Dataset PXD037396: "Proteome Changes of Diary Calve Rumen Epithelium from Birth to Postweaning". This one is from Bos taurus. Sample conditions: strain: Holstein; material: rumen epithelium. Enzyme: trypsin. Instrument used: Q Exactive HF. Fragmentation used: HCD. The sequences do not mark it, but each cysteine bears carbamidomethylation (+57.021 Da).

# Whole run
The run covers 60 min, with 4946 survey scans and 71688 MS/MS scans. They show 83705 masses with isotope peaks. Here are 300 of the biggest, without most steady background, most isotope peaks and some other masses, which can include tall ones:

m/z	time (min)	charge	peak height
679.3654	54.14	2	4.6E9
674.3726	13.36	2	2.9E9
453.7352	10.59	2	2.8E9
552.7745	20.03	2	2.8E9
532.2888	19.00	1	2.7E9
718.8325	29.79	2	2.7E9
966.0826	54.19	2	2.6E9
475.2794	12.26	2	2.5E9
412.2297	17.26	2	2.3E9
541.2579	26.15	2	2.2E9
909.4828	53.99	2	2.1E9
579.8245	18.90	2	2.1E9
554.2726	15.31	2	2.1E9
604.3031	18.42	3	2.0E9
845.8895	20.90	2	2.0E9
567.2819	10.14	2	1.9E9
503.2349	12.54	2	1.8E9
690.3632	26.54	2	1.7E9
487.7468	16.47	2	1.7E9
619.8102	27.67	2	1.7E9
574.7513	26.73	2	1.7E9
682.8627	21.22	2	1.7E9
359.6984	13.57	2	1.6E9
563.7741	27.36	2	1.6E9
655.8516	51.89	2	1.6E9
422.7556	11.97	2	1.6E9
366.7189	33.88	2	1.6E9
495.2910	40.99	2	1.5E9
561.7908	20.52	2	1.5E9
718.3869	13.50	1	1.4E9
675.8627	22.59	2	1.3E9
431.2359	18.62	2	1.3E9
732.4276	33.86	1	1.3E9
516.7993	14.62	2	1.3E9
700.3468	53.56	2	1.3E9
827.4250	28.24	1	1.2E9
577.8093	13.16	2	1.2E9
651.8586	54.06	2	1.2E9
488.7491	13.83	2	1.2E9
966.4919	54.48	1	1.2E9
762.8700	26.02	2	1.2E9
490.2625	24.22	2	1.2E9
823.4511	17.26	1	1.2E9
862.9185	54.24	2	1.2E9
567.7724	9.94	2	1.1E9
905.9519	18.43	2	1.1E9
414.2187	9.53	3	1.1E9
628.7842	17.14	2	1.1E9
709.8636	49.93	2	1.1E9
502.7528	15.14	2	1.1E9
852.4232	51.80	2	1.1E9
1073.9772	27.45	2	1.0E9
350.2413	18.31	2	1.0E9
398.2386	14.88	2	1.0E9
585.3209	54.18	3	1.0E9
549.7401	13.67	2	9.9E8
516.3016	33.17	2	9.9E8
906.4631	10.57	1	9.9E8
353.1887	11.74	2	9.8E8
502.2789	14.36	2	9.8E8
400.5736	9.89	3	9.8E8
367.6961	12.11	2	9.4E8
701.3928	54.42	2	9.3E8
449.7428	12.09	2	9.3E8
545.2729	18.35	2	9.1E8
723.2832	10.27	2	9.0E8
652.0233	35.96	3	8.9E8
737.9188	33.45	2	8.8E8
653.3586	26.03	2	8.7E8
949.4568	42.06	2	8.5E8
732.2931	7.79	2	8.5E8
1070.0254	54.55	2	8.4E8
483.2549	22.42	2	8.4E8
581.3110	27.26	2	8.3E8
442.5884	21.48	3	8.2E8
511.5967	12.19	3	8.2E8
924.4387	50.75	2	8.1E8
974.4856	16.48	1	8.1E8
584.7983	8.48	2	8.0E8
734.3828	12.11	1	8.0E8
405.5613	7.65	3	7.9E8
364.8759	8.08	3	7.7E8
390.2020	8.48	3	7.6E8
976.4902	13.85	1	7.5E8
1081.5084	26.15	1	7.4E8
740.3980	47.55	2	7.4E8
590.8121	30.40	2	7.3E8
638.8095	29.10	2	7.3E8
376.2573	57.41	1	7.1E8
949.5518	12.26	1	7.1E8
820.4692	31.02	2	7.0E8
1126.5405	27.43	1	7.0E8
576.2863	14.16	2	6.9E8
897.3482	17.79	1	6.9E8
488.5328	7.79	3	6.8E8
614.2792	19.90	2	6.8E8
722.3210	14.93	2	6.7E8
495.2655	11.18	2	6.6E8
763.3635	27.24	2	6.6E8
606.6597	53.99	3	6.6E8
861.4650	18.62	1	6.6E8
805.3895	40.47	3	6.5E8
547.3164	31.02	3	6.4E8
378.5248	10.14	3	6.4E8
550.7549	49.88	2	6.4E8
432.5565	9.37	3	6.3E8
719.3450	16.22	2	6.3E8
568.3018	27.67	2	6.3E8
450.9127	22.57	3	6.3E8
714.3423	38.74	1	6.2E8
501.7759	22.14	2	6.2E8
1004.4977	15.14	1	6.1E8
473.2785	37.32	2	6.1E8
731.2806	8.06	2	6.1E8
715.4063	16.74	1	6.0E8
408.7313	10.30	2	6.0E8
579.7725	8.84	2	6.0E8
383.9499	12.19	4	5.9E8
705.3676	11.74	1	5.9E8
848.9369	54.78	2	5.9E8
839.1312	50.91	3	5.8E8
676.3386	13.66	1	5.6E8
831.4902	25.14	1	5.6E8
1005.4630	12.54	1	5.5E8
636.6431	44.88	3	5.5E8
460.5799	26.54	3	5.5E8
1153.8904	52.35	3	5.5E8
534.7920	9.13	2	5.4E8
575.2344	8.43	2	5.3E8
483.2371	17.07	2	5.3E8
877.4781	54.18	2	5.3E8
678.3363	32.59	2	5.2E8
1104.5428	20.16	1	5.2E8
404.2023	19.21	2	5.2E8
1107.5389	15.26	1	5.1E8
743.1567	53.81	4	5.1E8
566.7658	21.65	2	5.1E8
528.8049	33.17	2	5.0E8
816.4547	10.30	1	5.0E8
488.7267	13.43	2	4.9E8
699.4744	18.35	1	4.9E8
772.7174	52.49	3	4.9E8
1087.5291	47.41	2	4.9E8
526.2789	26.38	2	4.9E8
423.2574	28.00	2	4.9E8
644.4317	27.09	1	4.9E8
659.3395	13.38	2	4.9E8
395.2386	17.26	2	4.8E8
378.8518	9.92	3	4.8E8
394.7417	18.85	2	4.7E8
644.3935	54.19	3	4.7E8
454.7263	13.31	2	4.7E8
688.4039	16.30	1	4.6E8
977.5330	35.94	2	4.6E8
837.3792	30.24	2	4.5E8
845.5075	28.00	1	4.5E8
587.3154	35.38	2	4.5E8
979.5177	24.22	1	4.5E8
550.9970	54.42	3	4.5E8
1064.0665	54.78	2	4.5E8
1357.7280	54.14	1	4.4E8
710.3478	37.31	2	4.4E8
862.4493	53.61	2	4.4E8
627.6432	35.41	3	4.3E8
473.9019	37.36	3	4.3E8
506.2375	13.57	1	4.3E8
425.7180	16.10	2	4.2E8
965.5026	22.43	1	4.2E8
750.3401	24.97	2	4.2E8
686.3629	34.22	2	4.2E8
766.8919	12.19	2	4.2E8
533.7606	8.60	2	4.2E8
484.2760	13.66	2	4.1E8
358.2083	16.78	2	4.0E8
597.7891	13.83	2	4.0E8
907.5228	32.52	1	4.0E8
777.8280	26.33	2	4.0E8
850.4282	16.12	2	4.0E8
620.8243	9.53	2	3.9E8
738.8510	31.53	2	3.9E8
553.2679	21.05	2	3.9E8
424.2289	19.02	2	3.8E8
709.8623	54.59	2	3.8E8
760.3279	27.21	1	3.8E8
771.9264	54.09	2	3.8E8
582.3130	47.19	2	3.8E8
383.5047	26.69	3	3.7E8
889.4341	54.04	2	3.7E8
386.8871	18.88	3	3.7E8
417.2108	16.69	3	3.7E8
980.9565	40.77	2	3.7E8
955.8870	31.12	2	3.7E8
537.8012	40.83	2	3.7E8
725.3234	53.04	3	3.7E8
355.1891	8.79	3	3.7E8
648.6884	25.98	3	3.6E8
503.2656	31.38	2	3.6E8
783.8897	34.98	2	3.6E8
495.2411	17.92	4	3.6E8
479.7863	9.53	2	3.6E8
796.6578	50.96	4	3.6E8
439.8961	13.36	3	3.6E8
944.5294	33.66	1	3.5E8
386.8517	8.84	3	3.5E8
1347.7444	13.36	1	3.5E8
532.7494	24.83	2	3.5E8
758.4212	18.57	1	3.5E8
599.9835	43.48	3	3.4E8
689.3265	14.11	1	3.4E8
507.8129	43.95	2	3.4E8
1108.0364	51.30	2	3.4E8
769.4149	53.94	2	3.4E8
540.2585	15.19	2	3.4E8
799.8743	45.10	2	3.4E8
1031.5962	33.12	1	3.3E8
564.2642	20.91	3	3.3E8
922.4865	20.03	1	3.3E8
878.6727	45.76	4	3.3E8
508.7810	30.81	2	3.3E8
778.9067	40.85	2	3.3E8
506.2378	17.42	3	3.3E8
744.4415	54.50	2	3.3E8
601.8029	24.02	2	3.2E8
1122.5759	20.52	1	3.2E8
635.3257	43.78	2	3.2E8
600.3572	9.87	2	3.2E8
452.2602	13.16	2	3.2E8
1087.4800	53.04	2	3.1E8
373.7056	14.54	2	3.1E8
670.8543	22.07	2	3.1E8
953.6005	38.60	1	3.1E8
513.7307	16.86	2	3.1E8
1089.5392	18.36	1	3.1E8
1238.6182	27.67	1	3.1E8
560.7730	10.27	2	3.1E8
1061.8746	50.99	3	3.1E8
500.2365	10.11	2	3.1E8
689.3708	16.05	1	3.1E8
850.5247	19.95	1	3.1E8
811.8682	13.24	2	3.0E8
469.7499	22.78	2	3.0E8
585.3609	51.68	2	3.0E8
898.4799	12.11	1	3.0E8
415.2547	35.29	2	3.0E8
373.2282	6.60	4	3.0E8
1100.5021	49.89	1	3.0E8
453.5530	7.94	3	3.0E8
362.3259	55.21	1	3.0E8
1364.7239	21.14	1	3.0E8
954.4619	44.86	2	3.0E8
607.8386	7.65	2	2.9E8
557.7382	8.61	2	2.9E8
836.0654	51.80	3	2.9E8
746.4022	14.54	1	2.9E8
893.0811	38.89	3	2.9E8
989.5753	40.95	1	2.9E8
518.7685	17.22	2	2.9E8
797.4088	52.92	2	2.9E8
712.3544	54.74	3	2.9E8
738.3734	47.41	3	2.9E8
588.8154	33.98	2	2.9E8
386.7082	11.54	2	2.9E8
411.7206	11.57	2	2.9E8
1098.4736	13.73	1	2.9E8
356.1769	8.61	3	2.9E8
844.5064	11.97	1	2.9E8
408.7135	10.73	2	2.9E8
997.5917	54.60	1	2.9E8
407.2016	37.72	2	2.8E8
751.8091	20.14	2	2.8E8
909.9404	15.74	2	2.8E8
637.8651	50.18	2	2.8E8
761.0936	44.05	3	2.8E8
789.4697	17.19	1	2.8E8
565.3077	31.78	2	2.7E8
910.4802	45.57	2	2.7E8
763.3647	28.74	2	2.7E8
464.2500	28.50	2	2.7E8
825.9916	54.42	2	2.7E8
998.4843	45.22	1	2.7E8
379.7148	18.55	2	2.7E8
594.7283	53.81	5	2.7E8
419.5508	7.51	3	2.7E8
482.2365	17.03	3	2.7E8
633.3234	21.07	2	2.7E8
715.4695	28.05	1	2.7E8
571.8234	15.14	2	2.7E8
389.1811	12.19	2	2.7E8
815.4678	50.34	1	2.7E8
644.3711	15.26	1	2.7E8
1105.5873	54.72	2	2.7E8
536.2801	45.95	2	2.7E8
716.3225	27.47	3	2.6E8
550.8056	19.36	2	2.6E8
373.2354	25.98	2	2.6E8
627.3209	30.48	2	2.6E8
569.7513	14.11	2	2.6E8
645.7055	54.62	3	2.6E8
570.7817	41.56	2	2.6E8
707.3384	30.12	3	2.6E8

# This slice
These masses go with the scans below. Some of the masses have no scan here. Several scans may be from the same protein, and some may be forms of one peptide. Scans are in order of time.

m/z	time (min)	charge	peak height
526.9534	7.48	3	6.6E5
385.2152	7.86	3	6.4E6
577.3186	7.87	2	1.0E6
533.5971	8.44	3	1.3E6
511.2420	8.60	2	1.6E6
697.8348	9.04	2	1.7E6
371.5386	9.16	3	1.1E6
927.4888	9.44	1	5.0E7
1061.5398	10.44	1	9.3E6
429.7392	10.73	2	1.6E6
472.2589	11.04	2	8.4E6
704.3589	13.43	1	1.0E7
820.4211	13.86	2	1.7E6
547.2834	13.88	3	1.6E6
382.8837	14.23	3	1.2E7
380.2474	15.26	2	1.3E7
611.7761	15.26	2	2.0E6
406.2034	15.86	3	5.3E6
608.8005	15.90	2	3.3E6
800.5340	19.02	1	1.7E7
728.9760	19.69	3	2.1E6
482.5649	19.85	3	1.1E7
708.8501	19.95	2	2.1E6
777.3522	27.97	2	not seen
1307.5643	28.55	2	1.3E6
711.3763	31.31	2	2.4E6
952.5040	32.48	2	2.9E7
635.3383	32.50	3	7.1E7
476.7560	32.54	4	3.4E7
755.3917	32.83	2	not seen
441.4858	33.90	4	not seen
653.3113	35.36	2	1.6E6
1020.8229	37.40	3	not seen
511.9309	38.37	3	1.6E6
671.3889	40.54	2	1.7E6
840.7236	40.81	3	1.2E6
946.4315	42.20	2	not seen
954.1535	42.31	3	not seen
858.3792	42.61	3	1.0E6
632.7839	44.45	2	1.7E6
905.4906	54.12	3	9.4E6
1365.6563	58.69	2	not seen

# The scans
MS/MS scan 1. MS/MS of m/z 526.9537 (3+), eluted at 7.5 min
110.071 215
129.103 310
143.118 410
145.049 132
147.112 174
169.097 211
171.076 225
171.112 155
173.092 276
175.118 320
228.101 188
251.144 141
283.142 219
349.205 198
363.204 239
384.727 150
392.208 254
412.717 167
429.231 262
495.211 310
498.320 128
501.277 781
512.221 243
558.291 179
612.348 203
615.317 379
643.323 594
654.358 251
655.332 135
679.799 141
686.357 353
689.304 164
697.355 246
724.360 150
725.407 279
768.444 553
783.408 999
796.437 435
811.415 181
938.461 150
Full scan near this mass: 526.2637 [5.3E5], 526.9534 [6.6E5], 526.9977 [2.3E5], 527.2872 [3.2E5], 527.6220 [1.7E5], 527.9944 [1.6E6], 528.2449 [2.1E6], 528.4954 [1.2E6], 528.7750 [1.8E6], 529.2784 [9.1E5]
Rank 1: RKPASGGAAPANPASAR
Est. probability: 0.90
Other possibilities: none found
Identified fragments:
| m/z | ion |
|---|---|
| 175.118 | y1 |
| 501.277 | y5 |
| 251.144 | y5 2+ |
| 615.317 | y6 |
| 686.357 | y7 |
| 783.408 | y8 |
| 392.208 | y8 2+ |
| 654.358 | b7 |
| 725.407 | b8 |
| 363.204 | b8 2+ |
| 796.437 | b9 |
| 768.444 | a9 |

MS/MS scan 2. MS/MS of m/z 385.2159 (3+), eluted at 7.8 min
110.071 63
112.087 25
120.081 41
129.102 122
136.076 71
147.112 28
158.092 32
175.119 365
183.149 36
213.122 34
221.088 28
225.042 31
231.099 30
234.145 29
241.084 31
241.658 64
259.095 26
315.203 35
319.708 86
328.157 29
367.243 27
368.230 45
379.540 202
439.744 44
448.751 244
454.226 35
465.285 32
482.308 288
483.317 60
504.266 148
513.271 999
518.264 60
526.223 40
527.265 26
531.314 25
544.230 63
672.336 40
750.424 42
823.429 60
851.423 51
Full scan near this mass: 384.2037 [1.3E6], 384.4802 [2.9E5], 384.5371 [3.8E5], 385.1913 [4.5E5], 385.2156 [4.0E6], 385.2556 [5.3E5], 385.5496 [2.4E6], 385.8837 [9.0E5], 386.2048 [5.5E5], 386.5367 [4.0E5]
Rank 1: KEEERPPLR
Est. probability: 0.99
Other possibilities: none found
Identified fragments:
| m/z | ion |
|---|---|
| 175.119 | y1 |
| 482.308 | y4 |
| 241.658 | y4 2+ |
| 319.708 | y5 2+ |
| 448.751 | y7 2+ |
| 513.271 | y8 2+ |
| 672.336 | b5 |
| 158.092 | y1-NH3 |
| 367.243 | y3-H2O |
| 368.230 | y3-NH3 |
| 465.285 | y4-NH3 |
| 750.424 | y6-NH3 |
| 439.744 | y7-H2O 2+ |
| 504.266 | y8-H2O 2+ |
| 328.157 | b5-NH3 2+ |
| 379.540 | prec-NH3 3+ |
| 112.087 | imm R-NH3 |

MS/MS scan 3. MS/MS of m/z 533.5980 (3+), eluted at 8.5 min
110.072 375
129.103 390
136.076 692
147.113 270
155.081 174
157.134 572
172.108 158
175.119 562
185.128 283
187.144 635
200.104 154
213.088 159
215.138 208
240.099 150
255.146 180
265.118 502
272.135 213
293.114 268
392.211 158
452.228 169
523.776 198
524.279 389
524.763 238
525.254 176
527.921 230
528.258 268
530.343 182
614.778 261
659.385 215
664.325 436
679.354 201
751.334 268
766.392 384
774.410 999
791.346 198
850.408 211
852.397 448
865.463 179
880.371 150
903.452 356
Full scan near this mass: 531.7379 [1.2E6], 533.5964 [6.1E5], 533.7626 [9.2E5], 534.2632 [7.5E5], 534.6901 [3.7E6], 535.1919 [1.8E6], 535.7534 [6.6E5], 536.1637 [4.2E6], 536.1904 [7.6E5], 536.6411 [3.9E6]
Rank 1: RDQRPSCAQEVPR
Est. probability: 0.90
Other possibilities: none found
Identified fragments:
| m/z | ion |
|---|---|
| 175.119 | y1 |
| 272.135 | b2 |
| 614.778 | b10 2+ |
| 664.325 | b11 2+ |
| 255.146 | y2-NH3 |
| 527.921 | prec-NH3 3+ |
| 528.258 | prec-NH3 3+ iso1 |
Looks chimeric with: YEDEINKR, 2+, precursor 533.76. Ions: b2 293.114, y4 530.343, y5 659.385, y6 774.410, y7 903.452

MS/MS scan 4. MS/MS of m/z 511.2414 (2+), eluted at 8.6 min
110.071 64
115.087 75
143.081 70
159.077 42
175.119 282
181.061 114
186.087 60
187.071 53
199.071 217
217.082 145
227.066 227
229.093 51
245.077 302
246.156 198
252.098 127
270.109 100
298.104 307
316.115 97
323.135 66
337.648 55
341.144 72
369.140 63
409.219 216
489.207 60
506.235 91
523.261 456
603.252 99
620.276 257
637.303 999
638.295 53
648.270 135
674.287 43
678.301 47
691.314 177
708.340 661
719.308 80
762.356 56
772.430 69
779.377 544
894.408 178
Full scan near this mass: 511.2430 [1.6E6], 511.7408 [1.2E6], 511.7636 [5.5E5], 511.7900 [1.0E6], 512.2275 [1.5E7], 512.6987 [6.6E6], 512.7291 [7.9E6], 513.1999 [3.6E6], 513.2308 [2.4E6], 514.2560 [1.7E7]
Rank 1: AAATYEHMK
Est. probability: 0.45
Other possibilities: EGELSQMAR at M+1 (0.10)
The fragments do not clearly separate these candidates.
Identified fragments for the leading candidate:
| m/z | ion |
|---|---|
| 143.081 | b2 |
| 115.087 | a2 |
| 110.071 | imm H |
Looks chimeric with: EDAANNYAR, 2+, precursor 512.23. Ions: y1 175.119, b2 245.077, y2 246.156, b3 316.115, y3 409.219, y4 523.261, y5 637.303, y6 708.340, y7 779.377, y8 894.408

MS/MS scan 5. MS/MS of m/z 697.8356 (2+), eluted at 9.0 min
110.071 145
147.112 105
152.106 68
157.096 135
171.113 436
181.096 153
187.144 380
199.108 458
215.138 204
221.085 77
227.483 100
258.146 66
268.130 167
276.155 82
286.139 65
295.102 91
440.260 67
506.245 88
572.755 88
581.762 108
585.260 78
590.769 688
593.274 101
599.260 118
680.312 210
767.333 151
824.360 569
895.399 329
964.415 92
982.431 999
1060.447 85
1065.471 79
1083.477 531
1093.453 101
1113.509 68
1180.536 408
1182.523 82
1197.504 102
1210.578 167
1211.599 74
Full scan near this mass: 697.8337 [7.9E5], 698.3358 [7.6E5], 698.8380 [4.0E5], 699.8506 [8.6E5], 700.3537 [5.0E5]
Rank 1: LTPTSAGSSSTEEK
Est. probability: 0.99
Other possibilities: none found
Identified fragments:
| m/z | ion |
|---|---|
| 147.112 | y1 |
| 276.155 | y2 |
| 506.245 | y4 |
| 593.274 | y5 |
| 680.312 | y6 |
| 767.333 | y7 |
| 824.360 | y8 |
| 895.399 | y9 |
| 982.431 | y10 |
| 1083.477 | y11 |
| 1180.536 | y12 |
| 590.769 | y12 2+ |
| 215.138 | b2 |
| 258.146 | y2-H2O |
| 964.415 | y10-H2O |
| 1065.471 | y11-H2O |
| 581.762 | y12-H2O 2+ |
| 187.144 | a2 |
| 171.113 | internal TP-CO |
| 181.096 | internal TP-H2O |
| 199.108 | internal TP |
| 268.130 | internal PTS-H2O |
| 286.139 | internal PTS |

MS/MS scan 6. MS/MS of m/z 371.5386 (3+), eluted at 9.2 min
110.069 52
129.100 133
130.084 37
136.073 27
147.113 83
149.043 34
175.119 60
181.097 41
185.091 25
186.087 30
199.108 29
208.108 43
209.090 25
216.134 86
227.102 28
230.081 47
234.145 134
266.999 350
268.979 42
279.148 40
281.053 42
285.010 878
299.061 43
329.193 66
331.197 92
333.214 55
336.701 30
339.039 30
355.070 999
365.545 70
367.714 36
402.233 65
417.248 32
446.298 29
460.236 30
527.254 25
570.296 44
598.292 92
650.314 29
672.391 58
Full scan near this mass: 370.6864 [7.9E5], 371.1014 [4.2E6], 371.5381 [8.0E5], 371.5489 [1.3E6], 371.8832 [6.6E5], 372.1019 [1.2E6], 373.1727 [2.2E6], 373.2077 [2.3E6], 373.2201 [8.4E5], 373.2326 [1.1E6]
Rank 1: DTRPGAIAPSK
Est. probability: 0.99
Other possibilities: none found
Identified fragments:
| m/z | ion |
|---|---|
| 147.113 | y1 |
| 234.145 | y2 |
| 331.197 | y3 |
| 402.233 | y4 |
| 527.254 | b5 |
| 598.292 | b6 |
| 130.084 | y1-NH3 |
| 216.134 | y2-H2O |
| 570.296 | a6 |

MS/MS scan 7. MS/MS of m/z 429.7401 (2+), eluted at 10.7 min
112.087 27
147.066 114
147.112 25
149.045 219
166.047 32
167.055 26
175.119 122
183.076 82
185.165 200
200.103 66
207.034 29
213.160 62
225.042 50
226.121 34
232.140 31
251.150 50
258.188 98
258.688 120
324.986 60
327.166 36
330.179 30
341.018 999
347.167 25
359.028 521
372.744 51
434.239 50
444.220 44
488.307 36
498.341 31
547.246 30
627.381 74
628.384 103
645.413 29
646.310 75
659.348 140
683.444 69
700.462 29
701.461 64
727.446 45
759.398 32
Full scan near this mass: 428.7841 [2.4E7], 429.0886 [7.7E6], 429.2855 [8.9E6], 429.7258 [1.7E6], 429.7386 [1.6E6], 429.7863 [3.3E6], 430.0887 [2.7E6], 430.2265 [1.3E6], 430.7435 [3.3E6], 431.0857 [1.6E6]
Rank 1: VLVEQDR
Est. probability: 0.90
Other possibilities: none found
Identified fragments:
| m/z | ion |
|---|---|
| 175.119 | y1 |
| 547.246 | y4 |
| 646.310 | y5 |
| 759.398 | y6 |
| 213.160 | b2 |
| 185.165 | a2 |
| 112.087 | imm R-NH3 |

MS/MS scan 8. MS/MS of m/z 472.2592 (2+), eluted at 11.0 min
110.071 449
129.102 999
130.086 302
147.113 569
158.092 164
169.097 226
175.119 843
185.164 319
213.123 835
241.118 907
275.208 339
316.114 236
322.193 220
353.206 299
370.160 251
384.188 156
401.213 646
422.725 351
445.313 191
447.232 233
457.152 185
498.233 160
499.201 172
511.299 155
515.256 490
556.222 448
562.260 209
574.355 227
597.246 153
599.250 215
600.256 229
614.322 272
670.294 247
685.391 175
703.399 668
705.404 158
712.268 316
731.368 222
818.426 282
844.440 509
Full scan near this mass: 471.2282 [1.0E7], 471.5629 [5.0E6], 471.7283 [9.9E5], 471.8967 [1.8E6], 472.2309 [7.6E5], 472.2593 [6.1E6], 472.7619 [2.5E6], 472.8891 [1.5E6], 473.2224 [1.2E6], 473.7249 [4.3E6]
Rank 1: (+26)-VDEEGLKK
Est. probability: 0.65
Other possibilities: none found
Identified fragments:
| m/z | ion |
|---|---|
| 147.113 | y1 |
| 275.208 | y2 |
| 445.313 | y4 |
| 574.355 | y5 |
| 703.399 | y6 |
| 818.426 | y7 |
| 241.118 | b2 |
| 370.160 | b3 |
| 499.201 | b4 |
| 556.222 | b5 |
| 129.102 | y1-H2O |
| 130.086 | y1-NH3 |
| 685.391 | y6-H2O |
| 213.123 | a2 |
| 316.114 | internal EEG |

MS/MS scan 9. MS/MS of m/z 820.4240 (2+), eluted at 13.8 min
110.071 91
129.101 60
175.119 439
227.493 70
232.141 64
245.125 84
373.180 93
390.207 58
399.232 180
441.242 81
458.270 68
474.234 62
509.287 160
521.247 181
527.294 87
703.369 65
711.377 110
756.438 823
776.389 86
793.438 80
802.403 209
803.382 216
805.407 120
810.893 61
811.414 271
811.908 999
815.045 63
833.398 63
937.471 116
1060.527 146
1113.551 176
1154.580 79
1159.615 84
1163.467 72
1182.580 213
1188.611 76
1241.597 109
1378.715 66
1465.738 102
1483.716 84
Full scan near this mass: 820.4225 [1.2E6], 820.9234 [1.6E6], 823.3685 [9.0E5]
Rank 1: RLEQPSPESSAPVSR
Est. probability: 0.99
Other possibilities: none found
Identified fragments:
| m/z | ion |
|---|---|
| 175.119 | y1 |
| 458.270 | y4 |
| 703.369 | y7 |
| 1113.551 | y11 |
| 1241.597 | y12 |
| 1483.716 | y14 |
| 399.232 | b3 |
| 527.294 | b4 |
| 711.377 | b6 |
| 937.471 | b8 |
| 1182.580 | b11 |
| 1378.715 | b13 |
| 1465.738 | b14 |
| 245.125 | y2-NH3 |
| 441.242 | y4-NH3 |
| 509.287 | b4-H2O |
| 1154.580 | a11 |
| 811.414 | prec-H2O 2+ |
| 811.908 | prec-NH3 2+ |

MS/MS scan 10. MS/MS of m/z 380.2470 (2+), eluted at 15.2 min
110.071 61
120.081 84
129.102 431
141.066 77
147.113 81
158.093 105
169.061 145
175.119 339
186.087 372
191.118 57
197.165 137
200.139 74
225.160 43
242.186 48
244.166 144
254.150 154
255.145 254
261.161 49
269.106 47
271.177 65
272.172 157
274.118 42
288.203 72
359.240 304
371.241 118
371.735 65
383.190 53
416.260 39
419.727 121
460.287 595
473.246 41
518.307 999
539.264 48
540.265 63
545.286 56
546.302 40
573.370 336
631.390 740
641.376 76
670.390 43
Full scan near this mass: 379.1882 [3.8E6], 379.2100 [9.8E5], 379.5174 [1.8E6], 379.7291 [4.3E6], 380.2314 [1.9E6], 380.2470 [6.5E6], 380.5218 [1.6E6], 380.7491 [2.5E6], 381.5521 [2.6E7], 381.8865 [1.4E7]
Rank 1: KTAVALR at M+1
Est. probability: 0.25
Other possibilities: SAIKALR at M+1 (0.15); ALSKALR at M+1 (0.10)
The fragments do not clearly separate these candidates.
Identified fragments for the leading candidate:
| m/z | ion |
|---|---|
| 175.119 | y1 |
| 288.203 | y2 |
| 359.240 | y3 |
| 158.093 | y1-NH3 |
| 271.177 | y2-NH3 |
| 371.241 | prec-NH3 2+ |

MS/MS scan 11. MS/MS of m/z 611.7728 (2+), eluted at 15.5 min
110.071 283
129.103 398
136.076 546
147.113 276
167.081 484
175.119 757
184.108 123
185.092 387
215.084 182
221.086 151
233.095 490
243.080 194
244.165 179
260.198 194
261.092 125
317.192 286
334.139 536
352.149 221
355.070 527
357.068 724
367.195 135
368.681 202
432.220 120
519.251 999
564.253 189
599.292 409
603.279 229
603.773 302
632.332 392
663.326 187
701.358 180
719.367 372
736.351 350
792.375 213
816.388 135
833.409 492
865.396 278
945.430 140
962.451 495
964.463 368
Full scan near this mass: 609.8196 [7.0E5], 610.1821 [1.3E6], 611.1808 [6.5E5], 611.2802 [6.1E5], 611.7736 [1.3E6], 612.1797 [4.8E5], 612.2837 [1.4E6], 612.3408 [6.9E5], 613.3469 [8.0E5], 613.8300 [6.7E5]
Rank 1: EMENSISDAAR
Est. probability: 0.99
Other possibilities: none found
Identified fragments:
| m/z | ion |
|---|---|
| 175.119 | y1 |
| 317.192 | y3 |
| 432.220 | y4 |
| 519.251 | y5 |
| 632.332 | y6 |
| 719.367 | y7 |
| 833.409 | y8 |
| 962.451 | y9 |
| 261.092 | b2 |
| 701.358 | y7-H2O |
| 816.388 | y8-NH3 |
| 945.430 | y9-NH3 |
| 243.080 | b2-H2O |
| 233.095 | a2 |

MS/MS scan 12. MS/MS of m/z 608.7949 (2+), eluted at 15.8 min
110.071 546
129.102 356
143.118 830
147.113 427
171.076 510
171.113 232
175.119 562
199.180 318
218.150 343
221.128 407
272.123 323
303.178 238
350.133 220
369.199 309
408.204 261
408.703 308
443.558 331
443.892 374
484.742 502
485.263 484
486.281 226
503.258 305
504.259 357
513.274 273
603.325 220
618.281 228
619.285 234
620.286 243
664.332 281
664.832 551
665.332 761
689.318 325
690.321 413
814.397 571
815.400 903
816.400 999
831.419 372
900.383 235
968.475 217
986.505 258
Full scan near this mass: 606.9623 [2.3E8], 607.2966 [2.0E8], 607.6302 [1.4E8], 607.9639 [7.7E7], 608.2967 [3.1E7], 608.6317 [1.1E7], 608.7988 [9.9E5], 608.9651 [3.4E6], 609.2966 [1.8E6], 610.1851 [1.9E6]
Rank 1: TFHDLDGNVAK
Est. probability: 0.90
Other possibilities: none found
Identified fragments:
| m/z | ion |
|---|---|
| 147.113 | y1 |
| 218.150 | y2 |
| 831.419 | y8 |
| 968.475 | y9 |
| 484.742 | y9 2+ |
| 900.383 | b8 |
| 129.102 | y1-H2O |
| 814.397 | y8-NH3 |
| 221.128 | a2 |
| 110.071 | imm H |

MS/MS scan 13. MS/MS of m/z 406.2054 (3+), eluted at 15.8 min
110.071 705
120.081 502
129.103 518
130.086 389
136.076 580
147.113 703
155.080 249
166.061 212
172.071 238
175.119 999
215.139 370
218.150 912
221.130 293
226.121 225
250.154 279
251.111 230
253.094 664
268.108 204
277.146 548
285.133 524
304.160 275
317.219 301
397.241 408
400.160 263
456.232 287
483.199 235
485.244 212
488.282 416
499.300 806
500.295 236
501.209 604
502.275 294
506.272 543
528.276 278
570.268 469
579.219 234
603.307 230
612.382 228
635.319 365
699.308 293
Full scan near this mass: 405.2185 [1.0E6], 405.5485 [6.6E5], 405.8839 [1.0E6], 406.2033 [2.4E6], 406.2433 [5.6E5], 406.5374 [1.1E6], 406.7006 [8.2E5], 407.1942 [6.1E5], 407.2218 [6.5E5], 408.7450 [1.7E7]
Rank 1: TFHDLDGNVAK
Est. probability: 0.99
Other possibilities: none found
Identified fragments:
| m/z | ion |
|---|---|
| 147.113 | y1 |
| 218.150 | y2 |
| 317.219 | y3 |
| 488.282 | y5 |
| 603.307 | y6 |
| 501.209 | b4 |
| 251.111 | b4 2+ |
| 129.103 | y1-H2O |
| 130.086 | y1-NH3 |
| 483.199 | b4-H2O |
| 221.130 | a2 |
| 400.160 | internal FHD |
| 110.071 | imm H |
| 120.081 | imm F |

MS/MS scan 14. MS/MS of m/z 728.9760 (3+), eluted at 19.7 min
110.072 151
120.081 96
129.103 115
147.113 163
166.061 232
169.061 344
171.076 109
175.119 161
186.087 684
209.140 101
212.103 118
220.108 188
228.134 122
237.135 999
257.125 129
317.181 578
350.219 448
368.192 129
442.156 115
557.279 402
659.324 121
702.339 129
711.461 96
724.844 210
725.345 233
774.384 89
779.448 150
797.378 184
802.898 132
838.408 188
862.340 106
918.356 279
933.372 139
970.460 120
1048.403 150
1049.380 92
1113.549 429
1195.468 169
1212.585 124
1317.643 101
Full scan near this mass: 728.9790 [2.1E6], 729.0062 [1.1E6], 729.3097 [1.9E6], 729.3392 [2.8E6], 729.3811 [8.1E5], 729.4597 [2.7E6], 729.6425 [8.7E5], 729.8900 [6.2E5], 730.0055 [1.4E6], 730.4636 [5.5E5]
Rank 1: VHIPNDDAQFDASHCDSEK
Est. probability: 0.90
Other possibilities: none found
Identified fragments:
| m/z | ion |
|---|---|
| 147.113 | y1 |
| 862.340 | y7 |
| 933.372 | y8 |
| 1048.403 | y9 |
| 1195.468 | y10 |
| 918.356 | y16 2+ |
| 237.135 | b2 |
| 350.219 | b3 |
| 129.103 | y1-H2O |
| 209.140 | a2 |
| 442.156 | internal PNDD |
| 110.072 | imm H |
| 120.081 | imm F |

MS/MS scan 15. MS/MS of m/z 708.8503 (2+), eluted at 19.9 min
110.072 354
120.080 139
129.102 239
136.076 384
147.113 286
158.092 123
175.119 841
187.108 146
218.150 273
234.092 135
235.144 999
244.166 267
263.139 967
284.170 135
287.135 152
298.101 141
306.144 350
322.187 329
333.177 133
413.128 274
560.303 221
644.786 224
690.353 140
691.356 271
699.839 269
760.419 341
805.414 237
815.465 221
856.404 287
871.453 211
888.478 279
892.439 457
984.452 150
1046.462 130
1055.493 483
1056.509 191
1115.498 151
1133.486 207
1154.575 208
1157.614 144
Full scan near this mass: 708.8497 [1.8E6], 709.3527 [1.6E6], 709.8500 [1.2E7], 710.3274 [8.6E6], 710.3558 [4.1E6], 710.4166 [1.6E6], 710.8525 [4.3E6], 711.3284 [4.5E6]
Rank 1: QGEDVQTVNIDAK
Est. probability: 0.99
Other possibilities: none found
Identified fragments:
| m/z | ion |
|---|---|
| 147.113 | y1 |
| 218.150 | y2 |
| 333.177 | y3 |
| 560.303 | y5 |
| 760.419 | y7 |
| 888.478 | y8 |
| 129.102 | y1-H2O |
| 871.453 | y8-NH3 |
| 298.101 | b3-NH3 |
| 413.128 | b4-NH3 |
| 158.092 | a2 |
| 287.135 | a3 |

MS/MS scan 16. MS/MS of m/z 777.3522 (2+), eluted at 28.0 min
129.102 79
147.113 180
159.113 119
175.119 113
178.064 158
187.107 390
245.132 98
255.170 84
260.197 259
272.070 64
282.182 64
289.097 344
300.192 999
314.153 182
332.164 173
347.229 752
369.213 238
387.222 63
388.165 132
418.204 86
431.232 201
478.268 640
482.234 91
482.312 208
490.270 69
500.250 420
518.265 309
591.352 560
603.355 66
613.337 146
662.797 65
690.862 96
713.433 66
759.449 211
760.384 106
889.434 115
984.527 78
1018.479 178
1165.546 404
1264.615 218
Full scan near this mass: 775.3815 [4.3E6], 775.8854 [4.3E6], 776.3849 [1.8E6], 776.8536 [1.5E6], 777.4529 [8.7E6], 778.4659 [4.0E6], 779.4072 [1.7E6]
Rank 1: unknown

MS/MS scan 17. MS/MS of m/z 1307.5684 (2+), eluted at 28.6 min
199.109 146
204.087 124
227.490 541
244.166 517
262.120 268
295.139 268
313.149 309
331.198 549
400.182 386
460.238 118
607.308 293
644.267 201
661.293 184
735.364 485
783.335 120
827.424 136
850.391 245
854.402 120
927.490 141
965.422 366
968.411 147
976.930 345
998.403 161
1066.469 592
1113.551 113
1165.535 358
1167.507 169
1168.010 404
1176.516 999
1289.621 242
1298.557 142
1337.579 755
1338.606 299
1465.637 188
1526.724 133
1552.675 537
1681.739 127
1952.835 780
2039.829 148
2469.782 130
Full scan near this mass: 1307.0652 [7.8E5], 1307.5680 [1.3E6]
Rank 1: FNPTNSPSSESQGDVTDDQFESPK at M+1
Est. probability: 0.99
Other possibilities: none found
Identified fragments:
| m/z | ion |
|---|---|
| 244.166 | y2 |
| 331.198 | y3 |
| 460.238 | y4 |
| 607.308 | y5 |
| 735.364 | y6 |
| 850.391 | y7 |
| 965.422 | y8 |
| 1066.469 | y9 |
| 1165.535 | y10 |
| 1337.579 | y12 |
| 1465.637 | y13 |
| 1552.675 | y14 |
| 1681.739 | y15 |
| 1952.835 | y18 |
| 976.930 | y18 2+ |
| 1176.516 | y22 2+ |
| 262.120 | b2 |
| 661.293 | b6 |
| 968.411 | y18-NH3 2+ |
| 1167.507 | y22-H2O 2+ |
| 1168.010 | y22-NH3 2+ |
| 644.267 | b6-NH3 |
| 1298.557 | prec-NH3 2+ |
| 199.109 | internal PT |
| 295.139 | internal NPT-H2O |
| 313.149 | internal NPT |
| 400.182 | internal PTNS |

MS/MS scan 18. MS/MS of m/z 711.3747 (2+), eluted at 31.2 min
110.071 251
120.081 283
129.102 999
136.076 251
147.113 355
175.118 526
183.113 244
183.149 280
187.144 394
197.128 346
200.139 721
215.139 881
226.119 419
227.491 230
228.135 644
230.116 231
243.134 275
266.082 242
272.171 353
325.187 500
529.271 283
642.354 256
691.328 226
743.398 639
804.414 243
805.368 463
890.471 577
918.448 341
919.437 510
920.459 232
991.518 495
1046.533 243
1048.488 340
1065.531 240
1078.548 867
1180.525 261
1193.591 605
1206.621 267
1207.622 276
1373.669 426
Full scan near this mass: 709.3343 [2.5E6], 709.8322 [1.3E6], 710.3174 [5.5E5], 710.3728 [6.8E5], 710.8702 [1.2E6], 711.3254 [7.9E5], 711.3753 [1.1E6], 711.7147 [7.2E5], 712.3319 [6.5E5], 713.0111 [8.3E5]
Rank 1: LTQSTFTLEQPR at M+1
Est. probability: 0.99
Other possibilities: none found
Identified fragments:
| m/z | ion |
|---|---|
| 175.118 | y1 |
| 272.171 | y2 |
| 529.271 | y4 |
| 642.354 | y5 |
| 743.398 | y6 |
| 890.471 | y7 |
| 991.518 | y8 |
| 1078.548 | y9 |
| 215.139 | b2 |
| 197.128 | b2-H2O |
| 325.187 | b3-H2O |
| 187.144 | a2 |
| 226.119 | internal QP |
| 243.134 | internal LE |
| 120.081 | imm F |

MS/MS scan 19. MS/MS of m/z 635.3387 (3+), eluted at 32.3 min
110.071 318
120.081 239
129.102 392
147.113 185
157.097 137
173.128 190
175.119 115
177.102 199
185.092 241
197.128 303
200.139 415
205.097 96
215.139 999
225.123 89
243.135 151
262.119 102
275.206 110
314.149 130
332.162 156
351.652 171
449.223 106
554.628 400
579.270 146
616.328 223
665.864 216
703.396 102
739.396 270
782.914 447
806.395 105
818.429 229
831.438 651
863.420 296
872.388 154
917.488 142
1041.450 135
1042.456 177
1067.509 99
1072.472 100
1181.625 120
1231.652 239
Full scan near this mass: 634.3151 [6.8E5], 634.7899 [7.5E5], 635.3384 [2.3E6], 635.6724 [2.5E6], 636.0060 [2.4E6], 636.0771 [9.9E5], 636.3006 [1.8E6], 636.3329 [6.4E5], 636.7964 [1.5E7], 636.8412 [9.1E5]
Rank 1: ELPSFVGEKVDEEGLKK
Est. probability: 0.99
Other possibilities: none found
Identified fragments:
| m/z | ion |
|---|---|
| 147.113 | y1 |
| 275.206 | y2 |
| 703.396 | y6 |
| 818.429 | y7 |
| 917.488 | y8 |
| 1231.652 | y11 |
| 616.328 | y11 2+ |
| 665.864 | y12 2+ |
| 739.396 | y13 2+ |
| 782.914 | y14 2+ |
| 831.438 | y15 2+ |
| 554.628 | y15 3+ |
| 243.135 | b2 |
| 129.102 | y1-H2O |
| 225.123 | b2-H2O |
| 806.395 | b15-H2O 2+ |
| 215.139 | a2 |
| 157.097 | internal VG |
| 185.092 | internal PS |
| 314.149 | internal PSF-H2O |
| 332.162 | internal PSF |
| 120.081 | imm F |

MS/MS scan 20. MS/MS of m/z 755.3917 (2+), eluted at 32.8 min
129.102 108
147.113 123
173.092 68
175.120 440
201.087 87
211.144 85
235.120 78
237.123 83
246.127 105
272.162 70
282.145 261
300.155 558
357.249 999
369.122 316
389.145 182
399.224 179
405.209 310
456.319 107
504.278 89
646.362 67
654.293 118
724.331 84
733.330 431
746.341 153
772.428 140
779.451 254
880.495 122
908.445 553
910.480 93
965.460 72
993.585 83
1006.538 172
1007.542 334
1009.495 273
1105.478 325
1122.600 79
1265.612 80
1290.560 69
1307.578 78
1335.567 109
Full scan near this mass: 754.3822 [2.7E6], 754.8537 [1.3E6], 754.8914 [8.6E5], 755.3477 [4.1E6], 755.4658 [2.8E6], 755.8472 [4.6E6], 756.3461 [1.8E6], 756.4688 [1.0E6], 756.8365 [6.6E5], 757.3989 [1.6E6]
Rank 1: EEEGALTPLLSHGR at M+1
Est. probability: 0.65
Other possibilities: none found
Identified fragments:
| m/z | ion |
|---|---|
| 175.120 | y1 |
| 779.451 | y7 |
| 880.495 | y8 |
| 993.585 | y9 |

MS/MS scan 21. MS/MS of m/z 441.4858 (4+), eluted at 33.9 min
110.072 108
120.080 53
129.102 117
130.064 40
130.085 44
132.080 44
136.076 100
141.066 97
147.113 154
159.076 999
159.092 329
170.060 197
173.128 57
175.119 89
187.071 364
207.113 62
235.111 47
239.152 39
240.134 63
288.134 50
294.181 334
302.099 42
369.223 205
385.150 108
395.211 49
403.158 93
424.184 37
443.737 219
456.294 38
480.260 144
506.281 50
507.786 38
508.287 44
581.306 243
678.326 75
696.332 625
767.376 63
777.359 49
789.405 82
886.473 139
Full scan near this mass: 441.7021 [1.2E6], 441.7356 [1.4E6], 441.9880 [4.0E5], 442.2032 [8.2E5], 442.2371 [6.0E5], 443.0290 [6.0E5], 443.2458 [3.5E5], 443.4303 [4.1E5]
Rank 1: WYASLQKPPWHPPR
Est. probability: 0.90
Other possibilities: none found
Identified fragments:
| m/z | ion |
|---|---|
| 175.119 | y1 |
| 369.223 | y3 |
| 506.281 | y4 |
| 789.405 | y6 |
| 395.211 | y6 2+ |
| 886.473 | y7 |
| 443.737 | y7 2+ |
| 507.786 | y8 2+ |
| 110.072 | imm H |
| 136.076 | imm Y |
| 159.092 | imm W |
| 508.287 | y8 2+ iso1 |
Looks chimeric with: DADTWFK, 2+, precursor 441.70. Ions: y1 147.113, b2 187.071, y2 294.181, b3 302.099, y3 480.260, y4 581.306, y5 696.332, y6 767.376

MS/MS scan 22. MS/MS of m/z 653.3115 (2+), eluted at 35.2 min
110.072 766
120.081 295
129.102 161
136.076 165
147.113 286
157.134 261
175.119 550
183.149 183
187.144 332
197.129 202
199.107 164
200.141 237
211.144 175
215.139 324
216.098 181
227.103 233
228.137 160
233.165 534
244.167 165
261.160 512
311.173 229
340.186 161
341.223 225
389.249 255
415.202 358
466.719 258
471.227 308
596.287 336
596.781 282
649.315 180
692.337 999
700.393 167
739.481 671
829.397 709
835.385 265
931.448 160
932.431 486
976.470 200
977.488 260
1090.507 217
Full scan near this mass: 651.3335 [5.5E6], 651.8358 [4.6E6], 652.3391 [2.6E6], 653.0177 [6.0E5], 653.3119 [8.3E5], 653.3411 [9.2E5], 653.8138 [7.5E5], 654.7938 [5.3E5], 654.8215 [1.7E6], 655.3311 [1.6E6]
Rank 1: NLEFFHEDVR
Est. probability: 0.90
Other possibilities: none found
Identified fragments:
| m/z | ion |
|---|---|
| 175.119 | y1 |
| 596.287 | y9 2+ |
| 228.137 | b2 |
| 931.448 | y7-H2O |
| 932.431 | y7-NH3 |
| 466.719 | y7-NH3 2+ |
| 200.141 | a2 |
| 110.072 | imm H |
| 120.081 | imm F |

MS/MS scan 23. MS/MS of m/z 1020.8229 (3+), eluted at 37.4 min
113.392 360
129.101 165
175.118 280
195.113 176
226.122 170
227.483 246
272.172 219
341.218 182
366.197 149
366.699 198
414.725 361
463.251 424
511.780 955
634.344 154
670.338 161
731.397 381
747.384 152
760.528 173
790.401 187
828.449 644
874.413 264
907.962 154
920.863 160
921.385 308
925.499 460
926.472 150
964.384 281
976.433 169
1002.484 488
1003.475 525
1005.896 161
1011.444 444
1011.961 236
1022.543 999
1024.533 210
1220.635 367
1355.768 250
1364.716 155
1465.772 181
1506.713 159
Rank 1: GTSTDYGTLNEN(deam)LDLTGSPTPPPPPPHQR
Est. probability: 0.40
Other possibilities: GTSTDYGTLN(deam)ENLDLTGSPTPPPPPPHQR (0.35); GTSTDYGTLNENLDLTGSPTPPPPPPHQR at M+1 (0.15)
Deamidation and a 13C precursor both add about 1 Da.
Identified fragments for the leading candidate:
| m/z | ion |
|---|---|
| 175.118 | y1 |
| 634.344 | y5 |
| 731.397 | y6 |
| 366.197 | y6 2+ |
| 828.449 | y7 |
| 414.725 | y7 2+ |
| 925.499 | y8 |
| 463.251 | y8 2+ |
| 1022.543 | y9 |
| 511.780 | y9 2+ |
| 1220.635 | y11 |
| 1364.716 | y13 |
| 1465.772 | y14 |
| 195.113 | internal PP |

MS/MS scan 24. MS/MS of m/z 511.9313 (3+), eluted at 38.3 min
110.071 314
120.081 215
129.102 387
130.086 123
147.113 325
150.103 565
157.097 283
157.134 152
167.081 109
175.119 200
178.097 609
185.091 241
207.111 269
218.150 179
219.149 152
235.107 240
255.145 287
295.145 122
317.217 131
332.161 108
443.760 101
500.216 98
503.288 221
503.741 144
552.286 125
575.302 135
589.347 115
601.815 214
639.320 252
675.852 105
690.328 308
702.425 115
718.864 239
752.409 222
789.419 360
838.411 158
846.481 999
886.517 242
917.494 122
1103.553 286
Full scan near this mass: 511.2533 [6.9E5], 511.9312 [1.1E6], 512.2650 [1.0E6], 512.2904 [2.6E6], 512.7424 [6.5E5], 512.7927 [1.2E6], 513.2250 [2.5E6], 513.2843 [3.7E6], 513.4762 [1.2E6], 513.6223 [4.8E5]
Rank 1: PSFVGEKVDEEGLK
Est. probability: 0.99
Other possibilities: none found
Identified fragments:
| m/z | ion |
|---|---|
| 147.113 | y1 |
| 317.217 | y3 |
| 575.302 | y5 |
| 690.328 | y6 |
| 917.494 | y8 |
| 1103.553 | y10 |
| 552.286 | y10 2+ |
| 601.815 | y11 2+ |
| 718.864 | y13 2+ |
| 185.091 | b2 |
| 332.161 | b3 |
| 129.102 | y1-H2O |
| 130.086 | y1-NH3 |
| 167.081 | b2-H2O |
| 157.097 | a2 |
| 120.081 | imm F |

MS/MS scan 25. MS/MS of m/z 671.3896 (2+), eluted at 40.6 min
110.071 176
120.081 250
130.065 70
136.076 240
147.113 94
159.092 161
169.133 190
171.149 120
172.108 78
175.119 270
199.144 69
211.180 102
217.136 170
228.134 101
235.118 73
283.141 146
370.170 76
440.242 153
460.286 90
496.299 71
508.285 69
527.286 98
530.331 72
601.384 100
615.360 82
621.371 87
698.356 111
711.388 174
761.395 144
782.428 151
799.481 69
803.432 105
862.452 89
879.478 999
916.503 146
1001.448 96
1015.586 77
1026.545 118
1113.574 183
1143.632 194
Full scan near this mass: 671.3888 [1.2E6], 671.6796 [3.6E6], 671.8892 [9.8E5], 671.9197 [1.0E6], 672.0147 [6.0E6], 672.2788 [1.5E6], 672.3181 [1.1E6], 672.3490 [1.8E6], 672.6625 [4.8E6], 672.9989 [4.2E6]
Rank 1: VVGAVIDEGLITR
Est. probability: 0.90
Other possibilities: none found
Identified fragments:
| m/z | ion |
|---|---|
| 175.119 | y1 |
| 803.432 | y7 |
| 916.503 | y8 |
| 1015.586 | y9 |
| 508.285 | y9 2+ |
| 1143.632 | y11 |
| 199.144 | b2 |
| 171.149 | a2 |
Looks chimeric with: VGLNFSPGQSFPASQAHLR, 3+, precursor 671.68. Ions: y4 496.299, y6 711.388, y7 782.428, y8 879.478, y9 1026.545, y10 1113.574

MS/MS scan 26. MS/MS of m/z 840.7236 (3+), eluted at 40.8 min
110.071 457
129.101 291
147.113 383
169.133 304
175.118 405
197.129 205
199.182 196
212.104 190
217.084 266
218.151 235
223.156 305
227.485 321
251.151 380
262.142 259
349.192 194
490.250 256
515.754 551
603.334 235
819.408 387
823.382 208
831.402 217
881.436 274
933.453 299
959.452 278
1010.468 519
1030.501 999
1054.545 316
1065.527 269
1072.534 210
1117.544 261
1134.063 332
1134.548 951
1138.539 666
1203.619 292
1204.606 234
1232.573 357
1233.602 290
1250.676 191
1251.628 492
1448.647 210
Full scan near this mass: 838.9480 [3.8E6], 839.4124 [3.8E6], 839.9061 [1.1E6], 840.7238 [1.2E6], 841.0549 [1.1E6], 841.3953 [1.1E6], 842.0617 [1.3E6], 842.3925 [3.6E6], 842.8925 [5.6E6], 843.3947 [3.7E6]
Rank 1: GDAPVDKFELSEDSPNSELDLDK
Est. probability: 0.99
Other possibilities: none found
Identified fragments:
| m/z | ion |
|---|---|
| 147.113 | y1 |
| 262.142 | y2 |
| 490.250 | y4 |
| 603.334 | y5 |
| 819.408 | y7 |
| 933.453 | y8 |
| 1030.501 | y9 |
| 515.754 | y9 2+ |
| 1117.544 | y10 |
| 1232.573 | y11 |
| 1448.647 | y13 |
| 959.452 | b9 |
| 1072.534 | b10 |
| 129.101 | y1-H2O |

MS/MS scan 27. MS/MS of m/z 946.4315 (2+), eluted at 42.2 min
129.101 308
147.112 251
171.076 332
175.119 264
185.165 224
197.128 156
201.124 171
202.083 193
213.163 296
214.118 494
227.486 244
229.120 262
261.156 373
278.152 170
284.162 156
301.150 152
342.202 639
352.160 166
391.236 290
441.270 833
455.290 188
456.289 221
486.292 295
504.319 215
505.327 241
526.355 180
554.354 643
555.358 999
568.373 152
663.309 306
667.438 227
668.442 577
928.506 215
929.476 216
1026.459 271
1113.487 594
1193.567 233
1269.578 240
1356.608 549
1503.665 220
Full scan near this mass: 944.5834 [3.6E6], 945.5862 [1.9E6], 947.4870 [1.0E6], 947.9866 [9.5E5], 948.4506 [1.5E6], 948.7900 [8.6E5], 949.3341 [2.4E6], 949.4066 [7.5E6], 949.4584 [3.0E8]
Rank 1: VNSSFSGVSSFECEINK at M+1
Est. probability: 0.99
Other possibilities: none found
Identified fragments:
| m/z | ion |
|---|---|
| 147.112 | y1 |
| 261.156 | y2 |
| 663.309 | y5 |
| 1026.459 | y8 |
| 1113.487 | y9 |
| 1269.578 | y11 |
| 1356.608 | y12 |
| 1503.665 | y13 |
| 214.118 | b2 |
| 301.150 | b3 |
| 129.101 | y1-H2O |

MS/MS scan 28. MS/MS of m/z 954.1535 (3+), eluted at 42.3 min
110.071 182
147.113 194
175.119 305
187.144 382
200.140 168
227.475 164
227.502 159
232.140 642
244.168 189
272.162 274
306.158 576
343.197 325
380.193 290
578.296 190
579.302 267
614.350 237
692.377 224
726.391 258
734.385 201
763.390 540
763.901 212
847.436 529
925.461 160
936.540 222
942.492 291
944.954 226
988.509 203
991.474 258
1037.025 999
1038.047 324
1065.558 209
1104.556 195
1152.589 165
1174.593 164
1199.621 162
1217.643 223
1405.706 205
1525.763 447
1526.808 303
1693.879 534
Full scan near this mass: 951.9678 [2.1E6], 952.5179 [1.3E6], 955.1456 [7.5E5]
Rank 1: TLGAVDSSGPPGQPAPASASAVHASLLDMR
Est. probability: 0.90
Other possibilities: none found
Identified fragments:
| m/z | ion |
|---|---|
| 175.119 | y1 |
| 306.158 | y2 |
| 734.385 | y6 |
| 942.492 | y8 |
| 1199.621 | y11 |
| 1525.763 | y15 |
| 763.390 | y15 2+ |
| 1693.879 | y17 |
| 847.436 | y17 2+ |
| 988.509 | y20 2+ |
| 1037.025 | y21 2+ |
| 1065.558 | y22 2+ |
| 1152.589 | y24 2+ |
| 272.162 | b3 |
| 343.197 | b4 |
| 925.461 | y8-NH3 |
| 187.144 | a2 |
| 244.168 | a3 |
| 380.193 | internal PPGQ |
| 110.071 | imm H |

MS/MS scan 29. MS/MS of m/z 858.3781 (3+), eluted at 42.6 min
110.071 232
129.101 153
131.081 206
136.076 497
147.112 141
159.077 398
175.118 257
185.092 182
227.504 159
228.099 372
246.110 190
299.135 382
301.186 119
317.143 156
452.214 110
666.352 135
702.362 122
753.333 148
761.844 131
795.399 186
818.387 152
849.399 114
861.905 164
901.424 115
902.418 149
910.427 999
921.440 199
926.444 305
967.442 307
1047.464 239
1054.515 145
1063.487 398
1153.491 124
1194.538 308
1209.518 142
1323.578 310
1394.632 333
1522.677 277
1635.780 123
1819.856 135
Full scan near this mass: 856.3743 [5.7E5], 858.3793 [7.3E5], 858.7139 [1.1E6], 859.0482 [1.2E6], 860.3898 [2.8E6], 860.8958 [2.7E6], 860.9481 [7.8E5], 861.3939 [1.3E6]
Rank 1: SASAYCNPSLQAEMHMEQSLYR
Est. probability: 0.99
Other possibilities: none found
Identified fragments:
| m/z | ion |
|---|---|
| 175.118 | y1 |
| 666.352 | y5 |
| 795.399 | y6 |
| 926.444 | y7 |
| 1063.487 | y8 |
| 1194.538 | y9 |
| 1323.578 | y10 |
| 1394.632 | y11 |
| 1522.677 | y12 |
| 761.844 | y12 2+ |
| 1635.780 | y13 |
| 818.387 | y13 2+ |
| 861.905 | y14 2+ |
| 1819.856 | y15 |
| 910.427 | y15 2+ |
| 967.442 | y16 2+ |
| 1047.464 | y17 2+ |
| 159.077 | b2 |
| 246.110 | b3 |
| 317.143 | b4 |
| 753.333 | y12-NH3 2+ |
| 901.424 | y15-H2O 2+ |
| 228.099 | b3-H2O |
| 299.135 | b4-H2O |
| 131.081 | a2 |
| 185.092 | internal PS |
| 110.071 | imm H |
| 136.076 | imm Y |

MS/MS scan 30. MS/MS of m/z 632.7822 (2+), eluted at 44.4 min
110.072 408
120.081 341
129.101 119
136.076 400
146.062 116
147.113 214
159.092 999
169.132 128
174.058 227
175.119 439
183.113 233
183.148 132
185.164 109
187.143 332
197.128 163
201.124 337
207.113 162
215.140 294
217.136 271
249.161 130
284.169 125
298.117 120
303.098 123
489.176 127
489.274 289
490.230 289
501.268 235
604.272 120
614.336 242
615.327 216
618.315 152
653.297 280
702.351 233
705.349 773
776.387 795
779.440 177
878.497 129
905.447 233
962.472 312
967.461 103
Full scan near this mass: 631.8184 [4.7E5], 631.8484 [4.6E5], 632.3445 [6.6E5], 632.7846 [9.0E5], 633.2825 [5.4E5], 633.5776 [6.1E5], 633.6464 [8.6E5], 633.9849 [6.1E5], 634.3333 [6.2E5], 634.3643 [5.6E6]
Rank 1: (ac)-MEWASESGAVR
Est. probability: 0.99
Other possibilities: none found
Identified fragments:
| m/z | ion |
|---|---|
| 175.119 | y1 |
| 489.274 | y5 |
| 618.315 | y6 |
| 705.349 | y7 |
| 776.387 | y8 |
| 962.472 | y9 |
| 174.058 | b1 |
| 303.098 | b2 |
| 489.176 | b3 |
| 146.062 | a1 |
| 159.092 | imm W |

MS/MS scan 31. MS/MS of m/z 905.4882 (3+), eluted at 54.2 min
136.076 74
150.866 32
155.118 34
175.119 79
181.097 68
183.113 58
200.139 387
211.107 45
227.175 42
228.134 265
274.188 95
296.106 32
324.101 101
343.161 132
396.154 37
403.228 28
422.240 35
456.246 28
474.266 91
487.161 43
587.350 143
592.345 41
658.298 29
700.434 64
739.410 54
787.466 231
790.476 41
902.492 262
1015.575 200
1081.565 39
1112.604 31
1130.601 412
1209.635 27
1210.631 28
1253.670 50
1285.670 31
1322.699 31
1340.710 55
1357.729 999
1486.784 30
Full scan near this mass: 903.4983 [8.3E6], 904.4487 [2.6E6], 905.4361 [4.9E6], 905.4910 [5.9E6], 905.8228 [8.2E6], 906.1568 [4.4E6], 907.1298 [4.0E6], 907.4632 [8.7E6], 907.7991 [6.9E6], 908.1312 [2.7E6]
Rank 1: unassigned

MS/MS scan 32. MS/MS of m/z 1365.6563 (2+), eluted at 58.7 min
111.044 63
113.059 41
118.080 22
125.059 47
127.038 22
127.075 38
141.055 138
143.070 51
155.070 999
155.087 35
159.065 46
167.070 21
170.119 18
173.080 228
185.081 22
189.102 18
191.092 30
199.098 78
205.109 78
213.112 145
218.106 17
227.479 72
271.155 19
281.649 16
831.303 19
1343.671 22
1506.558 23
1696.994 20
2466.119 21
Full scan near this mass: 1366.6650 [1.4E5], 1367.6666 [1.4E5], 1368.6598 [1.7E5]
Rank 1: none found

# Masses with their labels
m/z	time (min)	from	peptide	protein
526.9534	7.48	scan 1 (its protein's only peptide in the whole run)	RKPASGGAAPANPASAR	MSH3 (rests on one peptide)
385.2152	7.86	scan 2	KEEERPPLR	COPB1
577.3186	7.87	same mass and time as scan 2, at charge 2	KEEERPPLR	COPB1
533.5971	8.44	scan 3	RDQRPSCAQEVPR	SQSTM1
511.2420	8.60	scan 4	AAATYEHMK (only a guess)	DHRS11, if the peptide is right
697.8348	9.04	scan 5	LTPTSAGSSSTEEK	SQSTM1
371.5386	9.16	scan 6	DTRPGAIAPSK	KIAA1217 (A0A3Q1N716)
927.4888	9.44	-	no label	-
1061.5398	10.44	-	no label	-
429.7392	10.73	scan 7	VLVEQDR	KIAA1217 (A0A3Q1N716)
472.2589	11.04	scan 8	(+26)-VDEEGLKK (uncertain)	S100A2, if the peptide is right
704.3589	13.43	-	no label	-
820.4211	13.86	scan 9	RLEQPSPESSAPVSR	KIAA1217 (A0A3Q1N716)
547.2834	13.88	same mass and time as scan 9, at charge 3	RLEQPSPESSAPVSR	KIAA1217 (A0A3Q1N716)
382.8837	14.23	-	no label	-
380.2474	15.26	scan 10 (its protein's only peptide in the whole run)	KTAVALR at M+1 (only a guess)	USP4, if the peptide is right (rests on one peptide)
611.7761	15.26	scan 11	EMENSISDAAR	KIAA1217 (A0A3Q1N716)
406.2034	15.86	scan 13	TFHDLDGNVAK	ERMP1
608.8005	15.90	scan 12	TFHDLDGNVAK	ERMP1
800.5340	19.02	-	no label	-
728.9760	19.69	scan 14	VHIPNDDAQFDASHCDSEK	RBBP7
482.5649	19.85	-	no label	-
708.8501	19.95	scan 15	QGEDVQTVNIDAK	KIAA1217 (A0A3Q1N716)
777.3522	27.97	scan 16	no label	-
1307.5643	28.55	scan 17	FNPTNSPSSESQGDVTDDQFESPK at M+1	KIAA1217 (A0A3Q1N716)
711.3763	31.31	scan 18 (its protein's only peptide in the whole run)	LTQSTFTLEQPR at M+1	UPK3BL1 (rests on one peptide)
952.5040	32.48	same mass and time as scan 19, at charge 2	ELPSFVGEKVDEEGLKK	S100A2
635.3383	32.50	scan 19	ELPSFVGEKVDEEGLKK	S100A2
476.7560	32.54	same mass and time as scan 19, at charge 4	ELPSFVGEKVDEEGLKK	S100A2
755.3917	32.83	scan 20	EEEGALTPLLSHGR at M+1 (uncertain)	AP1M2, if the peptide is right
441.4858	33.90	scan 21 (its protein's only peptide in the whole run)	WYASLQKPPWHPPR	TSPO (rests on one peptide)
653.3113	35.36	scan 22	NLEFFHEDVR	KIAA1217 (A0A3Q1N716)
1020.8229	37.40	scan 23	GTSTDYGTLNEN(deam)LDLTGSPTPPPPPPHQR (uncertain)	DOCK1
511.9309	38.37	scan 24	PSFVGEKVDEEGLK	S100A2
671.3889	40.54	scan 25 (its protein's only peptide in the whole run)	VVGAVIDEGLITR	Chromosome 29 C11orf98 homolog (Q2TBU1) (rests on one peptide)
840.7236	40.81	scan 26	GDAPVDKFELSEDSPNSELDLDK	KIAA1217 (A0A3Q1N716)
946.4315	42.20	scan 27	VNSSFSGVSSFECEINK at M+1	KIAA1217 (A0A3Q1N716)
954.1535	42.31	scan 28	TLGAVDSSGPPGQPAPASASAVHASLLDMR	KIAA1217 (A0A3Q1N716)
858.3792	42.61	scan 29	SASAYCNPSLQAEMHMEQSLYR	KIAA1217 (A0A3Q1N716)
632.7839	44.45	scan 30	(ac)-MEWASESGAVR	ERMP1
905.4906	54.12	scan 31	no label	-
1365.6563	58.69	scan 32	no label	-

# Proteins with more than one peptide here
- Scans 3 and 5: 2 peptides of Sequestosome 1 (SQSTM1, A0A3Q1LVE4). These scans cover residues 107-119 and 268-281 of its 442 residues.
- Scans 6, 7, 9, 11, 15, 17, 22, 26, 27, 28 and 29: 11 peptides of KIAA1217 (KIAA1217, A0A3Q1N716). These scans cover residues 431-452, 621-650, 705-711, 1013-1035, 1159-1169, 1173-1182, 1215-1225, 1260-1276, 1404-1416, 1542-1565 and 1635-1649 of its 1937 residues.
- Scans 12, 13 and 30: 2 peptides of Endoplasmic reticulum metallopeptidase 1 (ERMP1, F1MI95). These scans cover residues 3-13 and 698-708 of its 908 residues.
- Scans 19 and 24: 2 peptides of Protein S100-A2 (S100A2, P10462). These scans cover residues 41-57 of its 97 residues. Scan 8 may belong here too.